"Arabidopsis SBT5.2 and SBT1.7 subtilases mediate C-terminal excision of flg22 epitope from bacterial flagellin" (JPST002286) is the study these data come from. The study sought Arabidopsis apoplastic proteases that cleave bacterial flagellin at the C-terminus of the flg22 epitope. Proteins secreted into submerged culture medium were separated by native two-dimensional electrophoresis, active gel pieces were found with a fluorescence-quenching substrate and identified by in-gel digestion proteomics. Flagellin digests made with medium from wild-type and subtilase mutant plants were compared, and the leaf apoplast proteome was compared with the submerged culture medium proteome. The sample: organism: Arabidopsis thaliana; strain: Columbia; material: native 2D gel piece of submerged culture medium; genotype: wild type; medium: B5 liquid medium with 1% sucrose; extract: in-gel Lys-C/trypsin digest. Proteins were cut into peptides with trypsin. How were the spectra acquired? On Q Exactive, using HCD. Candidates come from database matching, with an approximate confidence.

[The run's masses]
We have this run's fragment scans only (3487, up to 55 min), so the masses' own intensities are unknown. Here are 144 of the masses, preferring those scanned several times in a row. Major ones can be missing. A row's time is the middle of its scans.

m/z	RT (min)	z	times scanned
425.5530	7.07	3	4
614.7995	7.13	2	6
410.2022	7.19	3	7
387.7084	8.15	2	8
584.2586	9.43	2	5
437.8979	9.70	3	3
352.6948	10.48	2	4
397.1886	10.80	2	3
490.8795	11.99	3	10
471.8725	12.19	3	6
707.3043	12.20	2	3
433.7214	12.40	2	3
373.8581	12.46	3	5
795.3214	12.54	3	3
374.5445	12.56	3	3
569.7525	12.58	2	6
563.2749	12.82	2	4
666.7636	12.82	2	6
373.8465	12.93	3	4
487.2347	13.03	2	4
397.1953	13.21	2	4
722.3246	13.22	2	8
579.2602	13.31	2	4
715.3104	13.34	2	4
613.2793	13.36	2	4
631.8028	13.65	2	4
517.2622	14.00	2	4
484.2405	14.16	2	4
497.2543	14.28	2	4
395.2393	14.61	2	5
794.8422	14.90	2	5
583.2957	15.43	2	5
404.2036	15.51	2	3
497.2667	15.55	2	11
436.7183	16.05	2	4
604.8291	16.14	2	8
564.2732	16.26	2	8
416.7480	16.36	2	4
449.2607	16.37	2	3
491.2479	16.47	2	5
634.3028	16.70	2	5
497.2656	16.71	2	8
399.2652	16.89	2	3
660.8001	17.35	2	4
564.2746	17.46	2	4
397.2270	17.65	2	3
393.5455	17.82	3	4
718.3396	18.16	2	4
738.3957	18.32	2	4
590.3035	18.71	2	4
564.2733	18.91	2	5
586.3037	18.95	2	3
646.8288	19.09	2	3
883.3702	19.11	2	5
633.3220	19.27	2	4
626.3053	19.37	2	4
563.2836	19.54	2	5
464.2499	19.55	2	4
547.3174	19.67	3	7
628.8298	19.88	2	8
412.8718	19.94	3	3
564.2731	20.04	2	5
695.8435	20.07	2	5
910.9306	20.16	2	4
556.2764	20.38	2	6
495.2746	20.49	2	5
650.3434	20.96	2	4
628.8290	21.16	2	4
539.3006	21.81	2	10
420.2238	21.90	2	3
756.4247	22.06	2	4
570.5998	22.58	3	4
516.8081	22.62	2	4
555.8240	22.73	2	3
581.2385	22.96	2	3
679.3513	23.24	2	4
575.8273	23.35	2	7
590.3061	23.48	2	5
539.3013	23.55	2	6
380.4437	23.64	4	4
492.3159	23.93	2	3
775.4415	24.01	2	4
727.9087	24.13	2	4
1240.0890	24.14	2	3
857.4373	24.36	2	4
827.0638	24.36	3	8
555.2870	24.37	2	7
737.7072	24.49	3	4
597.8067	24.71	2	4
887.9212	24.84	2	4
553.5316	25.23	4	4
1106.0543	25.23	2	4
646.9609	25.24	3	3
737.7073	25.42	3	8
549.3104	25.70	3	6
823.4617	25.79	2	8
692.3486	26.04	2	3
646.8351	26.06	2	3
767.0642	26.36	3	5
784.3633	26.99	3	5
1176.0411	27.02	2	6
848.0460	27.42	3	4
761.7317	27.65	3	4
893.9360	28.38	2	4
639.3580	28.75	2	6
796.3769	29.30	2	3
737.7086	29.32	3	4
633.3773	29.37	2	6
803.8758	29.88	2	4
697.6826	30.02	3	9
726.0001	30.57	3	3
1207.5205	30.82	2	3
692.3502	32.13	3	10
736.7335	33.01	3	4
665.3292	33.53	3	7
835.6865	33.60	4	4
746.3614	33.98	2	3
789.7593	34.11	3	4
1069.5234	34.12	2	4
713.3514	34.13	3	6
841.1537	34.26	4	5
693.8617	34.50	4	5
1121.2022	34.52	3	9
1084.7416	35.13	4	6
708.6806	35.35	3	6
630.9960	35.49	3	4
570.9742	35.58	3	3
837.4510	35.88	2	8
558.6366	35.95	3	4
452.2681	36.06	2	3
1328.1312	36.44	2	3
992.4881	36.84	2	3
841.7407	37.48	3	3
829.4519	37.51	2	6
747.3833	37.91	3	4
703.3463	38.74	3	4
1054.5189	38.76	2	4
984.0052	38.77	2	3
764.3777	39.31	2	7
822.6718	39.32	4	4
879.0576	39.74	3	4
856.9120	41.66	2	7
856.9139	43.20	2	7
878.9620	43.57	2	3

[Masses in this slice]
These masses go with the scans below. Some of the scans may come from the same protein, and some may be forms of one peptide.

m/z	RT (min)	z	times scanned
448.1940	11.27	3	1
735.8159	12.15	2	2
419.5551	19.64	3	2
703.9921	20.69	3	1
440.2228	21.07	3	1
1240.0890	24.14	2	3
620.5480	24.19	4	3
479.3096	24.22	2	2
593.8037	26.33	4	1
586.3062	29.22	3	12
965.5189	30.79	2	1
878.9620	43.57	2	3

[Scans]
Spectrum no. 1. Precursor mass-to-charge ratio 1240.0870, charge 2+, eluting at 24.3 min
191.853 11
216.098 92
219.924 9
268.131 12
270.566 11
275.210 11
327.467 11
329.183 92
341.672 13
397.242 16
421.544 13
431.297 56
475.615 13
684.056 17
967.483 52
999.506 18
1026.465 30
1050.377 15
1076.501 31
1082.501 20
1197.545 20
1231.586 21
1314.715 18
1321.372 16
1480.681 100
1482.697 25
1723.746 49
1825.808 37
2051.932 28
Best hit: SQLVGGLTGGEPWDDGSNYDGVKK, probability 0.90
From: Jacalin-related lectin 10 (JAL10, Q8GWI7, Arabidopsis thaliana)
What each peak is: b2 = 216.10, y2 = 275.21, b3 = 329.18, y4 = 431.30, y9 = 967.48, b11 = 999.51, y20++ = 1026.47, y10 = 1082.50, y11 = 1197.55, p-NH3++ = 1231.59, y13 = 1480.68, y16 = 1723.75, y20 = 2051.93

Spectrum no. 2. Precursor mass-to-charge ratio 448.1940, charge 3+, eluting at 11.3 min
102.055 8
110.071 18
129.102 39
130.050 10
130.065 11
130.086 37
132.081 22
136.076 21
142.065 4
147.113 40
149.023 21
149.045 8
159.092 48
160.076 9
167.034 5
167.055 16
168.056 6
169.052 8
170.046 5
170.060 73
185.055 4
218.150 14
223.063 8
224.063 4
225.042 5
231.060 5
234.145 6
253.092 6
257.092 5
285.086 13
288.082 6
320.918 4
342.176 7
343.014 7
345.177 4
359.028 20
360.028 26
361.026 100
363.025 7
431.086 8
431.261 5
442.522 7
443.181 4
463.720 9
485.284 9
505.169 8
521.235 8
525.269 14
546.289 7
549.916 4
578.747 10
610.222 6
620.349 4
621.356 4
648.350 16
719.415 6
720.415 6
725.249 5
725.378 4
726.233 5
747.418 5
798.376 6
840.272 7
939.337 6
Best hit: WDDGADHDNVAK, probability 0.99
From: Jacalin-related lectin 10 (JAL10, Q8GWI7, Arabidopsis thaliana)
What each peak is: immonium H = 110.07, y1-H2O = 129.10, y1-NH3 = 130.09, y1 = 147.11, immonium W = 159.09, y2 = 218.15, DDG internal = 288.08, y6++ = 342.18, y4 = 431.26, p-NH3+++ = 442.52, y9++ = 463.72, b9-NH3++ = 505.17, y10++ = 521.24, y5 = 546.29, y11++ = 578.75, y7 = 798.38

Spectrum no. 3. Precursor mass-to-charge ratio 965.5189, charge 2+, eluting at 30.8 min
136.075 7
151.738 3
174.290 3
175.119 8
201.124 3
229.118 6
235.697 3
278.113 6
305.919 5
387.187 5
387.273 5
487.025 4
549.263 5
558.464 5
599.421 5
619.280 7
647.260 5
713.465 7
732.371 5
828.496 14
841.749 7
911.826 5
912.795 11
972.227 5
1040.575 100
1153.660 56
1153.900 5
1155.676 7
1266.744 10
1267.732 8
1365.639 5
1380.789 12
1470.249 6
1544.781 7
Best hit: VEGTYNILPDDNVLVIR, probability 0.99
From: Jacalin-related lectin 10 (JAL10, Q8GWI7, Arabidopsis thaliana)
What each peak is: immonium Y = 136.08, y1 = 175.12, a2 = 201.12, b2 = 229.12, YN internal = 278.11, b4 = 387.19, y3 = 387.27, y5 = 599.42, b6-NH3 = 647.26, y6 = 713.47, y7 = 828.50, y9 = 1040.58, y10 = 1153.66, y11 = 1266.74, y12 = 1380.79

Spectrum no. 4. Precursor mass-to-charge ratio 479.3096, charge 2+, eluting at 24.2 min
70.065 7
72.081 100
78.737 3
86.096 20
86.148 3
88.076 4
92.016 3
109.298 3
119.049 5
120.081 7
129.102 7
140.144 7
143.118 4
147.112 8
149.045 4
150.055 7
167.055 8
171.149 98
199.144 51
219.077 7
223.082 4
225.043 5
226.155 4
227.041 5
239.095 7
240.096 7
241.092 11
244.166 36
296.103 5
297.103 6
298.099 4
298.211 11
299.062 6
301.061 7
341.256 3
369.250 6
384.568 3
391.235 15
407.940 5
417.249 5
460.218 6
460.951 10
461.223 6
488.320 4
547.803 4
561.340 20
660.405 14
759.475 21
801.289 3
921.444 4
Best hit: VVVVGIFPK, probability 0.99
From: Protein disulfide isomerase-like 1-1 (PDIL1-1, Q9XI01, Arabidopsis thaliana)
What each peak is: immonium P = 70.07, immonium V = 72.08, immonium L/I = 86.10, immonium F = 120.08, y1-H2O = 129.10, y1 = 147.11, a2 = 171.15, b2 = 199.14, y2-H2O = 226.16, y2 = 244.17, b3 = 298.21, VVGI internal = 369.25, y3 = 391.24, VGIF internal = 417.25, y5 = 561.34, y6 = 660.41, y7 = 759.48

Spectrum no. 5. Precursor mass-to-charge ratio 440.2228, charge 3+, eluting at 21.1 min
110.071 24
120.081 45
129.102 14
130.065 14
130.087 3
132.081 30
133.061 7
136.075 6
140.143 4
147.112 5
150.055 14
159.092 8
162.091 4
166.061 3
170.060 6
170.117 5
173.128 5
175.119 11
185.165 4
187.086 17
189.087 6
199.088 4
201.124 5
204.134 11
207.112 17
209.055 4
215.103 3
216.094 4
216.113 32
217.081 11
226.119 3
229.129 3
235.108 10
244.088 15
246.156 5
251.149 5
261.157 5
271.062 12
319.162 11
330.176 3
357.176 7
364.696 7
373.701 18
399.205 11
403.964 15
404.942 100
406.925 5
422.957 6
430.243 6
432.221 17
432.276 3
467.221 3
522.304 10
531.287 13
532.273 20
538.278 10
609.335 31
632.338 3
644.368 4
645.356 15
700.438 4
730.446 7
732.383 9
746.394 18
Best hit: GWSEIHSYIAR, probability 0.98
From: Probable inactive purple acid phosphatase 2 (PAP2, Q9LMG7, Arabidopsis thaliana)
What each peak is: immonium H = 110.07, immonium Y = 136.08, immonium W = 159.09, y1 = 175.12, a2 = 216.11, y2-NH3 = 229.13, y2 = 246.16, y8+++ = 330.18, y6-H2O++ = 364.70, y6++ = 373.70, y7++ = 430.24, SEIH internal = 467.22, y4 = 522.30, y9++ = 538.28, y5 = 609.34, y6 = 746.39

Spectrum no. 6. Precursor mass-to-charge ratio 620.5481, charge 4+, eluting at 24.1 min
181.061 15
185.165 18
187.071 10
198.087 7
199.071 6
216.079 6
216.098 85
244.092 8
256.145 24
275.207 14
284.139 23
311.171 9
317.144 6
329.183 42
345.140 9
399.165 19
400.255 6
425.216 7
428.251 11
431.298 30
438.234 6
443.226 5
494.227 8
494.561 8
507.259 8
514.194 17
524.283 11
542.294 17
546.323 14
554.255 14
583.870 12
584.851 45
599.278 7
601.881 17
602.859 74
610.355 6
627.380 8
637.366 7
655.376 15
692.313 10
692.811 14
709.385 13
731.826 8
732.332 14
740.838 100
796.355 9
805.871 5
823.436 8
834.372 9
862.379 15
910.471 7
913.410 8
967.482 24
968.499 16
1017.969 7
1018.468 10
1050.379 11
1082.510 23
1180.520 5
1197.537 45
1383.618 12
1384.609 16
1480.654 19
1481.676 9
Same neutral mass as scan 1, at another charge and at about the same time. Shared peaks include scan 1's b2, b3, y2, y4, y9, y10, y11 and y13.
Best hit: SQLVGGLTGGEPWDDGSNYDGVKK, probability 0.99
From: Jacalin-related lectin 10 (JAL10, Q8GWI7, Arabidopsis thaliana)
What each peak is: GE internal = 187.07, b2-H2O = 198.09, b2-NH3 = 199.07, b2 = 216.10, GGE internal = 244.09, PW-CO internal = 256.15, y2 = 275.21, PW internal = 284.14, b3-H2O = 311.17, b3 = 329.18, TGGE internal = 345.14, PWD internal = 399.17, a4 = 400.26, b4 = 428.25, y4 = 431.30, y13+++ = 494.23, y13+++ isotope = 494.56, PWDD internal = 514.19, b6-H2O = 524.28, b6 = 542.29, y5 = 546.32, y11++ = 599.28, a7 = 627.38, b7-H2O = 637.37, b7 = 655.38, y12++ = 692.31, y12++ isotope = 692.81, y6 = 709.39, y13-H2O++ = 731.83, y13-NH3++ = 732.33, y13++ = 740.84, y14-H2O++ = 796.36, y7 = 823.44, y16++ = 862.38, y8 = 910.47, y9 = 967.48, y10 = 1082.51, y11-NH3 = 1180.52, y11 = 1197.54, y12 = 1383.62, y13 = 1480.65

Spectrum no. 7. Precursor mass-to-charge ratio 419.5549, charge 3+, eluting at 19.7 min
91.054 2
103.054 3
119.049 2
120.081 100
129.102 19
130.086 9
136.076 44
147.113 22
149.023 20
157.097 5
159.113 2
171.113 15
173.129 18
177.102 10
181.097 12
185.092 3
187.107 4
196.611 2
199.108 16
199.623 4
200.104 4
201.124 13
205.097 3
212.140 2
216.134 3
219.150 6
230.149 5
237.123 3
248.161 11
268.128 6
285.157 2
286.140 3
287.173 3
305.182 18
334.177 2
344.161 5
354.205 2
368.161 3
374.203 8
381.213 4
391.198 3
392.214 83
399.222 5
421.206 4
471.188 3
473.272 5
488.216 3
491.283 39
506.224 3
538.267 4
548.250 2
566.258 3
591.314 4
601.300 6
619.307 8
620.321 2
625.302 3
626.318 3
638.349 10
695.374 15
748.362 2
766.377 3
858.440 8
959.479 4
Best hit: ISPTYGFVSGTK, probability 0.99
From: Jacalin-related lectin 10 (JAL10, Q8GWI7, Arabidopsis thaliana)
What each peak is: immonium F = 120.08, y1-H2O = 129.10, y1-NH3 = 130.09, immonium Y = 136.08, y1 = 147.11, SP-CO internal = 157.10, VS-CO internal = 159.11, PT-CO internal = 171.11, a2 = 173.13, GF-CO internal = 177.10, PT-H2O internal = 181.10, SP internal = 185.09, VS internal = 187.11, y4++ = 196.61, PT internal = 199.11, b2 = 201.12, GF internal = 205.10, y2-H2O = 230.15, y2 = 248.16, SPT-H2O internal = 268.13, SPT internal = 286.14, y3-H2O = 287.17, y3 = 305.18, FVS internal = 334.18, YGF internal = 368.16, y4-H2O = 374.20, b4-H2O = 381.21, GFVS internal = 391.20, y4 = 392.21, b4 = 399.22, y8-NH3++ = 421.21, y5-H2O = 473.27, y5 = 491.28, PTYGF internal = 566.26, a6 = 591.31, b6-H2O = 601.30, b6 = 619.31, y6 = 638.35, y7 = 695.37, b7-H2O = 748.36, b7 = 766.38, y8 = 858.44, y9 = 959.48

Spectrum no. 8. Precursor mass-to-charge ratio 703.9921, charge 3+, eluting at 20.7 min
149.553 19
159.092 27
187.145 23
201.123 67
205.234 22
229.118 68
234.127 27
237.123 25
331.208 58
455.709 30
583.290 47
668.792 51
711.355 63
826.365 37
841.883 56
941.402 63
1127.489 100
Best hit: VEAQGGIGGDVWDDGAHDGVR, probability 0.90
From: Jacalin-related lectin 32 (JAL32, O04312, Arabidopsis thaliana)
What each peak is: immonium W = 159.09, a2 = 201.12, b2 = 229.12, y3 = 331.21, y5 = 583.29, y7 = 711.36, y8 = 826.37, y17++ = 841.88, y9 = 941.40, y10 = 1127.49

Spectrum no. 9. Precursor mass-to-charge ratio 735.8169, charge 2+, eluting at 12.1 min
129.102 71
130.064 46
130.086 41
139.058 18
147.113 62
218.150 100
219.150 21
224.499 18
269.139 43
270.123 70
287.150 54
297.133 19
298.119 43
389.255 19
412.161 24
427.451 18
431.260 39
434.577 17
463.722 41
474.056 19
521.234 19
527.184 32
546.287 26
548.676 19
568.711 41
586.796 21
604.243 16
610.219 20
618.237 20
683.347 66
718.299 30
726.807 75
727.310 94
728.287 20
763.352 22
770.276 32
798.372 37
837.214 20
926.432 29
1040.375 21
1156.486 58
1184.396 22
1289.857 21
Compared with scan 2, this peptide measures about 128.06 Da heavier. The peaks in common include that scan's y1, y2, y4, y5, y7, y9++ and y10++.
Best hit: QWDDGADHDNVAK, probability 0.99
From: Jacalin-related lectin 10 (JAL10, Q8GWI7, Arabidopsis thaliana)
What each peak is: y1-H2O = 129.10, y1-NH3 = 130.09, y1 = 147.11, y2 = 218.15, a2 = 287.15, b2-H2O = 297.13, b2-NH3 = 298.12, b3-H2O = 412.16, y4 = 431.26, y9++ = 463.72, y10++ = 521.23, b4-H2O = 527.18, y5 = 546.29, b10-H2O++ = 568.71, b11-H2O++ = 618.24, y6 = 683.35, p-H2O++ = 726.81, p-NH3++ = 727.31, b7-H2O = 770.28, y7 = 798.37, y9 = 926.43, b9 = 1040.38, y11 = 1156.49

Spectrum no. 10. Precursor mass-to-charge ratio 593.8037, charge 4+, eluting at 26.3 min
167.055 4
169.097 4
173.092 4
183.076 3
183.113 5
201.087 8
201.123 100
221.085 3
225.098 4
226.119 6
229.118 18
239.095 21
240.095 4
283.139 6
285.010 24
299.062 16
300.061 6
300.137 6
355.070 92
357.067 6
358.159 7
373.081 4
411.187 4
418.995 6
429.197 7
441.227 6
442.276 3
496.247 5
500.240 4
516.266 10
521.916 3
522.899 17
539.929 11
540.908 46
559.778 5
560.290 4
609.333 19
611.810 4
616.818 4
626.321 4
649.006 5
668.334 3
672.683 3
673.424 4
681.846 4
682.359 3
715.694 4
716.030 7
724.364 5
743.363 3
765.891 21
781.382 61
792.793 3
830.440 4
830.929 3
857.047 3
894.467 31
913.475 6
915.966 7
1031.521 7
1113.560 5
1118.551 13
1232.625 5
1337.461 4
Best hit: DIEALGDKPAMISHIGDISYAR, probability 0.99
From: Probable inactive purple acid phosphatase 2 (PAP2, Q9LMG7, Arabidopsis thaliana)
What each peak is: PA internal = 169.10, EA-CO internal = 173.09, EA-H2O internal = 183.08, EA internal = 201.09, a2 = 201.12, SH internal = 225.10, b2 = 229.12, PAM internal = 300.14, b3 = 358.16, b4-H2O = 411.19, b4 = 429.20, y4 = 496.25, y9++ = 516.27, y10++ = 559.78, y5 = 609.33, b18+++ = 626.32, y12++ = 681.85, y6 = 724.36, y14++ = 765.89, y7 = 781.38, y8 = 894.47, y17++ = 915.97, y9 = 1031.52, y10 = 1118.55

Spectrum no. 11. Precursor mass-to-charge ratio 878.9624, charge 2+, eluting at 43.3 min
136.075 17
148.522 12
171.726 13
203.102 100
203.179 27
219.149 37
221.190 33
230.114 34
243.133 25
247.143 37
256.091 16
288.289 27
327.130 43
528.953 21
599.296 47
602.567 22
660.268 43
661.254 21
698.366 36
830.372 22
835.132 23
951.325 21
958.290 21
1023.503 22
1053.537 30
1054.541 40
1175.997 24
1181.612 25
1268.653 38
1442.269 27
Best hit: FVLESQGNAIVGFYGR, probability 0.90
From: Jacalin-related lectin 10 (JAL10, Q8GWI7, Arabidopsis thaliana) (or a close relative)
What each peak is: immonium Y = 136.08, a2 = 219.15, b2 = 247.14, y5 = 599.30, y6 = 698.37, y10 = 1053.54, y11 = 1181.61, y12 = 1268.65

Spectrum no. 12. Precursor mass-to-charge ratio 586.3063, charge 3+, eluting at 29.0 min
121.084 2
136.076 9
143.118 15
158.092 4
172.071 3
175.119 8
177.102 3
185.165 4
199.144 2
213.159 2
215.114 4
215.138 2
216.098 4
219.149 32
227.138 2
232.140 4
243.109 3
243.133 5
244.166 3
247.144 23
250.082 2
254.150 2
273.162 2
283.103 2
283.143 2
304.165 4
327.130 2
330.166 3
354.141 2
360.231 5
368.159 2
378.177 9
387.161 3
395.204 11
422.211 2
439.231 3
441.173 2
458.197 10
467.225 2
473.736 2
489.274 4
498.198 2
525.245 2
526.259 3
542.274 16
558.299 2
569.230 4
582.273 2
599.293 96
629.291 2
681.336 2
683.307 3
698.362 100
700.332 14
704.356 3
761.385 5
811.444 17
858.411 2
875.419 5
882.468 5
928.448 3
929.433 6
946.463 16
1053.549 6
Same neutral mass as scan 11, in a different charge state, but 14 min earlier. The peaks in common include scan 11's b2, y5, y6 and y10.
Best hit: FVLESQGNAIVGFYGR, probability 0.99
From: Jacalin-related lectin 10 (JAL10, Q8GWI7, Arabidopsis thaliana) (or a close relative)
What each peak is: immonium Y = 136.08, y1-NH3 = 158.09, GN internal = 172.07, y1 = 175.12, VL-CO internal = 185.17, VL internal = 213.16, y2-NH3 = 215.11, LE-CO internal = 215.14, SQ internal = 216.10, a2 = 219.15, y2 = 232.14, GNA internal = 243.11, LE internal = 243.13, b2 = 247.14, VGF internal = 304.17, LES internal = 330.17, b3 = 360.23, GFY internal = 368.16, y3-NH3 = 378.18, SQGN internal = 387.16, y3 = 395.20, b4 = 489.27, y4-NH3 = 525.25, y4 = 542.27, b5-H2O = 558.30, y5-NH3 = 582.27, y5 = 599.29, y6-NH3 = 681.34, y6 = 698.36, b6 = 704.36, b7 = 761.39, y7 = 811.44, b8 = 875.42, b9-H2O = 928.45, b9-NH3 = 929.43, b9 = 946.46, y10 = 1053.55

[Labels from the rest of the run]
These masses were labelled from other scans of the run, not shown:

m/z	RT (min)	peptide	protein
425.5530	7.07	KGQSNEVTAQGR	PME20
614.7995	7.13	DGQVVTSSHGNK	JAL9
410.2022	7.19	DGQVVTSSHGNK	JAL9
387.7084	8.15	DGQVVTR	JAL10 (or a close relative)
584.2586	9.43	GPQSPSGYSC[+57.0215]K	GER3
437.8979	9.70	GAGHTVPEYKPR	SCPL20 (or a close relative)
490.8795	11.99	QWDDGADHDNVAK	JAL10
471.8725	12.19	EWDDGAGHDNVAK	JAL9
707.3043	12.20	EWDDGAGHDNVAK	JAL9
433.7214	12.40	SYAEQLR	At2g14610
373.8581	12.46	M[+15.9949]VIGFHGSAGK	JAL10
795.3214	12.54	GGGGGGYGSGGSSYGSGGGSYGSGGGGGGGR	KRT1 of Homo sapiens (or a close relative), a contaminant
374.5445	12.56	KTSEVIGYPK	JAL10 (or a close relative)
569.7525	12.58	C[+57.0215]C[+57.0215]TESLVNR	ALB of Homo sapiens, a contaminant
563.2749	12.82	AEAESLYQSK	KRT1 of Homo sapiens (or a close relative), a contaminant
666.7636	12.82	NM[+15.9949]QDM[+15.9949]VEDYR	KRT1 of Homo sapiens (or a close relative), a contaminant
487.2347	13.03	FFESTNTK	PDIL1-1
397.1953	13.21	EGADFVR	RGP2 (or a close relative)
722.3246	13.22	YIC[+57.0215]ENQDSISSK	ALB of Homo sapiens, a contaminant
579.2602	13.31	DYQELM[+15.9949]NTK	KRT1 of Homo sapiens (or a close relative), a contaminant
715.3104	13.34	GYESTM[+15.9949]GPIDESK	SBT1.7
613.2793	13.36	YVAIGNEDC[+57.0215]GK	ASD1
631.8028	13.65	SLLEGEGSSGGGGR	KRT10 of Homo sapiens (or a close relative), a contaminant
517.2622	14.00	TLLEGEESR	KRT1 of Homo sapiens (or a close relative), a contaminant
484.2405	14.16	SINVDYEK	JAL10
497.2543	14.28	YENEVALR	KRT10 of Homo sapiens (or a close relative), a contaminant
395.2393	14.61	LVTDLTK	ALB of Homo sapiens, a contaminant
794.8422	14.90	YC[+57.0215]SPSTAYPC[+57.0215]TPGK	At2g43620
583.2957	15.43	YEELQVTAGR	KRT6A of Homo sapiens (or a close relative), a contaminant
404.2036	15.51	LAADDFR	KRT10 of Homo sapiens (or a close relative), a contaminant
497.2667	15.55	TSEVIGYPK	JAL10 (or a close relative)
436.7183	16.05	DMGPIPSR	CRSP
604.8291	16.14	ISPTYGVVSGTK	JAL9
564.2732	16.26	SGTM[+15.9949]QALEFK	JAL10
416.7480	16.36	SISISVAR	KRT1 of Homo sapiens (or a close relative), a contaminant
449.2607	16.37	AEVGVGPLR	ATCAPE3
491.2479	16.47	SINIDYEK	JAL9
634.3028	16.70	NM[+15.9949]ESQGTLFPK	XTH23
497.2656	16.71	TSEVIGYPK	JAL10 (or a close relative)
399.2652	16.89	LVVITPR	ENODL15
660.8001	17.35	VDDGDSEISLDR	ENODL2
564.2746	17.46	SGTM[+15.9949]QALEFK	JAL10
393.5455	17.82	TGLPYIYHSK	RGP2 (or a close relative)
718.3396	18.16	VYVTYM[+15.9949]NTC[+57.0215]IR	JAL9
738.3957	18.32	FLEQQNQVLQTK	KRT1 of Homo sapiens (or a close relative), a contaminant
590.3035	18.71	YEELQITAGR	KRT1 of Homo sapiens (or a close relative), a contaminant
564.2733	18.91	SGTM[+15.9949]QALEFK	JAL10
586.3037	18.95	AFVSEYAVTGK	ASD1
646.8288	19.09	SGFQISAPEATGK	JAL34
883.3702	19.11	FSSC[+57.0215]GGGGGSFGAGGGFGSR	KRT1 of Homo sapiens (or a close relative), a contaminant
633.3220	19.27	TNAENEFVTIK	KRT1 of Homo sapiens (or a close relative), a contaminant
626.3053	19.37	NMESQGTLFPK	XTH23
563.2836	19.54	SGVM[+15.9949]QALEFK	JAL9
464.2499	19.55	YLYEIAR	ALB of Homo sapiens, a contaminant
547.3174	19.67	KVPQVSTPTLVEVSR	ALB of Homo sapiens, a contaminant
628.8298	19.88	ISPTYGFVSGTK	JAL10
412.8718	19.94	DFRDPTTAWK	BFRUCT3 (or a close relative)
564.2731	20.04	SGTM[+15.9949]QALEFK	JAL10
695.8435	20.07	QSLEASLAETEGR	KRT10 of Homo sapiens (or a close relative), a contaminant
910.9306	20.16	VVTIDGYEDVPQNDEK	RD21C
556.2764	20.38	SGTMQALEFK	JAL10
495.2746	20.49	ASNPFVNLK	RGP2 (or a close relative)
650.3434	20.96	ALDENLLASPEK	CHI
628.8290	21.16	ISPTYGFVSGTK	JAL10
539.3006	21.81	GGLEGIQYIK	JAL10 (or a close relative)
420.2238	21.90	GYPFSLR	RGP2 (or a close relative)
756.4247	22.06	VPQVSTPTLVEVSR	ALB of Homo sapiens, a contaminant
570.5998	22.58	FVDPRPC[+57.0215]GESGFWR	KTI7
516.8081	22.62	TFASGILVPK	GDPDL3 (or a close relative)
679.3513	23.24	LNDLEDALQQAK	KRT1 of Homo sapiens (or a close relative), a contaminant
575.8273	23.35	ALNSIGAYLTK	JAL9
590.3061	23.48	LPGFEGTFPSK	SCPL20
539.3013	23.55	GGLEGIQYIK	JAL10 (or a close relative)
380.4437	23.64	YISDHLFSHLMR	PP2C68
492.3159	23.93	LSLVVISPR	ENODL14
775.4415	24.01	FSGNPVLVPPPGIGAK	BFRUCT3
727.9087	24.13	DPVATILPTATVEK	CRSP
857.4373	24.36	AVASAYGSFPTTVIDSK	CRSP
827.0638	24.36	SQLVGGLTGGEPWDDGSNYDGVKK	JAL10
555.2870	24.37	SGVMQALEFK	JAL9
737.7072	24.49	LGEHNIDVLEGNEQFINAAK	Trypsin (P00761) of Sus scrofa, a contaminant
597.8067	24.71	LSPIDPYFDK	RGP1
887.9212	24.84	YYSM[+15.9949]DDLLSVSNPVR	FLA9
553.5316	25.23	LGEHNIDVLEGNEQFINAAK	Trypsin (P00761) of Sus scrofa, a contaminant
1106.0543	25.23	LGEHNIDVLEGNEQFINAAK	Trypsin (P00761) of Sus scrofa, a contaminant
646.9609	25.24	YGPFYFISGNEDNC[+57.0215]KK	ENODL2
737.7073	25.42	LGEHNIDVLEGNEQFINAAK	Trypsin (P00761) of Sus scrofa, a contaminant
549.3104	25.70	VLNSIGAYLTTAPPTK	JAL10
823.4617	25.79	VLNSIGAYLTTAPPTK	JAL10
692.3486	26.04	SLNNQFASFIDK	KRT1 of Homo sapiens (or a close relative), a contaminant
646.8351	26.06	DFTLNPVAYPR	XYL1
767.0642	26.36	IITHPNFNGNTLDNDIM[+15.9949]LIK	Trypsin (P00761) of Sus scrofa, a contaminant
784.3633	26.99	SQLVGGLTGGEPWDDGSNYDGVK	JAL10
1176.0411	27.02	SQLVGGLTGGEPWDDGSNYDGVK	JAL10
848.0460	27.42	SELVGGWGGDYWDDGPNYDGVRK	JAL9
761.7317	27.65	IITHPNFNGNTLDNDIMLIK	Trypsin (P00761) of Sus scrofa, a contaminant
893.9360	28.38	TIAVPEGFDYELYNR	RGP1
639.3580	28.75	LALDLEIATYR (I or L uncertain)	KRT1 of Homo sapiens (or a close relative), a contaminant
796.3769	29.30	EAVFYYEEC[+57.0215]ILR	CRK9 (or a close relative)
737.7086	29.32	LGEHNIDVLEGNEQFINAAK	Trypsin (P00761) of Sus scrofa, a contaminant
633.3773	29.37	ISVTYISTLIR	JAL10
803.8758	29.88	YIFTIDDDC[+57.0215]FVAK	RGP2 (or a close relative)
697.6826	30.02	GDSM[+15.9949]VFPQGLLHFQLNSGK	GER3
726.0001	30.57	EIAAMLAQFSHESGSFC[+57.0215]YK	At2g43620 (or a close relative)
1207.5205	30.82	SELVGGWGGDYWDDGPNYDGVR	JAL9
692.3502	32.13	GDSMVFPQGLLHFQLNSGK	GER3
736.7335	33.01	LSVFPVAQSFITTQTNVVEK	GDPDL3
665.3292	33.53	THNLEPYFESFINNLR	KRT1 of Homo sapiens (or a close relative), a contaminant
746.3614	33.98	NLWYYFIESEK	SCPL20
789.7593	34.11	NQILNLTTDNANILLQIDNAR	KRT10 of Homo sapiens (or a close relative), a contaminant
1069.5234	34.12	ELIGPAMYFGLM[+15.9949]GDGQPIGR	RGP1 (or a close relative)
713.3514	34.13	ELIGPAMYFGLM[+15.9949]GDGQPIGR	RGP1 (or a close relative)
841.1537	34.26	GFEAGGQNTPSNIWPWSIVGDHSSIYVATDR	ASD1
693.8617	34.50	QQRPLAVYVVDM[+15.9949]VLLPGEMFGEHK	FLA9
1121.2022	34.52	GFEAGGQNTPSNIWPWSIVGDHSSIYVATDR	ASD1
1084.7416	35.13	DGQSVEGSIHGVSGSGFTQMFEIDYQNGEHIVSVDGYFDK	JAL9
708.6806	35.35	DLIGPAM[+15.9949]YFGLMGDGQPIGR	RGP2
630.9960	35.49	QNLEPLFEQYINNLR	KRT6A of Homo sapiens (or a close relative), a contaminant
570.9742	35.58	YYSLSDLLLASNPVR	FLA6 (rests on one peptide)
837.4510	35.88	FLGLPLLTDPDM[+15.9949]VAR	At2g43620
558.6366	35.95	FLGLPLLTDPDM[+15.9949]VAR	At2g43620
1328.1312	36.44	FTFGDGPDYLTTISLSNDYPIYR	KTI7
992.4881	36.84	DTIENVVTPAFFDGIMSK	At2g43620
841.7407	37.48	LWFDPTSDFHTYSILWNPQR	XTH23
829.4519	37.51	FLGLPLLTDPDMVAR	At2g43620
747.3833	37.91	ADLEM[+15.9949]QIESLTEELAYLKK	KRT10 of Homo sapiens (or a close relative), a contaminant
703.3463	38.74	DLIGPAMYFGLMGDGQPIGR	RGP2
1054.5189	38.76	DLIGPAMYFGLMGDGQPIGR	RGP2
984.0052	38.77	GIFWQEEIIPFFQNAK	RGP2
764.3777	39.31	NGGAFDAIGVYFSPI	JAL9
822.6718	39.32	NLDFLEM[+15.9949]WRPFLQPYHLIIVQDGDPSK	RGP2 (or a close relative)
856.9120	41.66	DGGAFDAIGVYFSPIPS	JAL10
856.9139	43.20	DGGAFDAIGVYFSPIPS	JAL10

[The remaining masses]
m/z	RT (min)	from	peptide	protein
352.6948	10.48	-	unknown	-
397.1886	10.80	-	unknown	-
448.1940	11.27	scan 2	WDDGADHDNVAK	JAL10
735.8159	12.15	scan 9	QWDDGADHDNVAK	JAL10
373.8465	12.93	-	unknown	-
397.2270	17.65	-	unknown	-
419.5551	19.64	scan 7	ISPTYGFVSGTK	JAL10
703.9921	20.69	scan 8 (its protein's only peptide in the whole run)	VEAQGGIGGDVWDDGAHDGVR	JAL32 (rests on one peptide)
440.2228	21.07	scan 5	GWSEIHSYIAR	PAP2
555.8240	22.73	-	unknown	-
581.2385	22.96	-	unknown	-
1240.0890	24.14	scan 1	SQLVGGLTGGEPWDDGSNYDGVKK	JAL10
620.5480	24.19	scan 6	SQLVGGLTGGEPWDDGSNYDGVKK	JAL10
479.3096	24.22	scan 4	VVVVGIFPK	PDIL1-1
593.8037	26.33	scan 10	DIEALGDKPAMISHIGDISYAR	PAP2
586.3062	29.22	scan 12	FVLESQGNAIVGFYGR	JAL10 (or a close relative)
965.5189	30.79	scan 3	VEGTYNILPDDNVLVIR	JAL10
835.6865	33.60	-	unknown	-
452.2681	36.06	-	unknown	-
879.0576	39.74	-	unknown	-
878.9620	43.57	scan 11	FVLESQGNAIVGFYGR	JAL10 (or a close relative)

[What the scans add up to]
- Scans 1, 2, 3, 6, 7, 9, 11 and 12: 6 peptides of Jacalin-related lectin 10 (JAL10, Q8GWI7, Arabidopsis thaliana). These scans cover residues 36-48, 171-194, 244-260 and 271-298 of its 315 residues. 1 of the peptides could also come from a close relative.
- Scans 5 and 10: 2 peptides of Probable inactive purple acid phosphatase 2 (PAP2, Q9LMG7, Arabidopsis thaliana). These scans cover residues 239-249 and 290-311 of its 656 residues.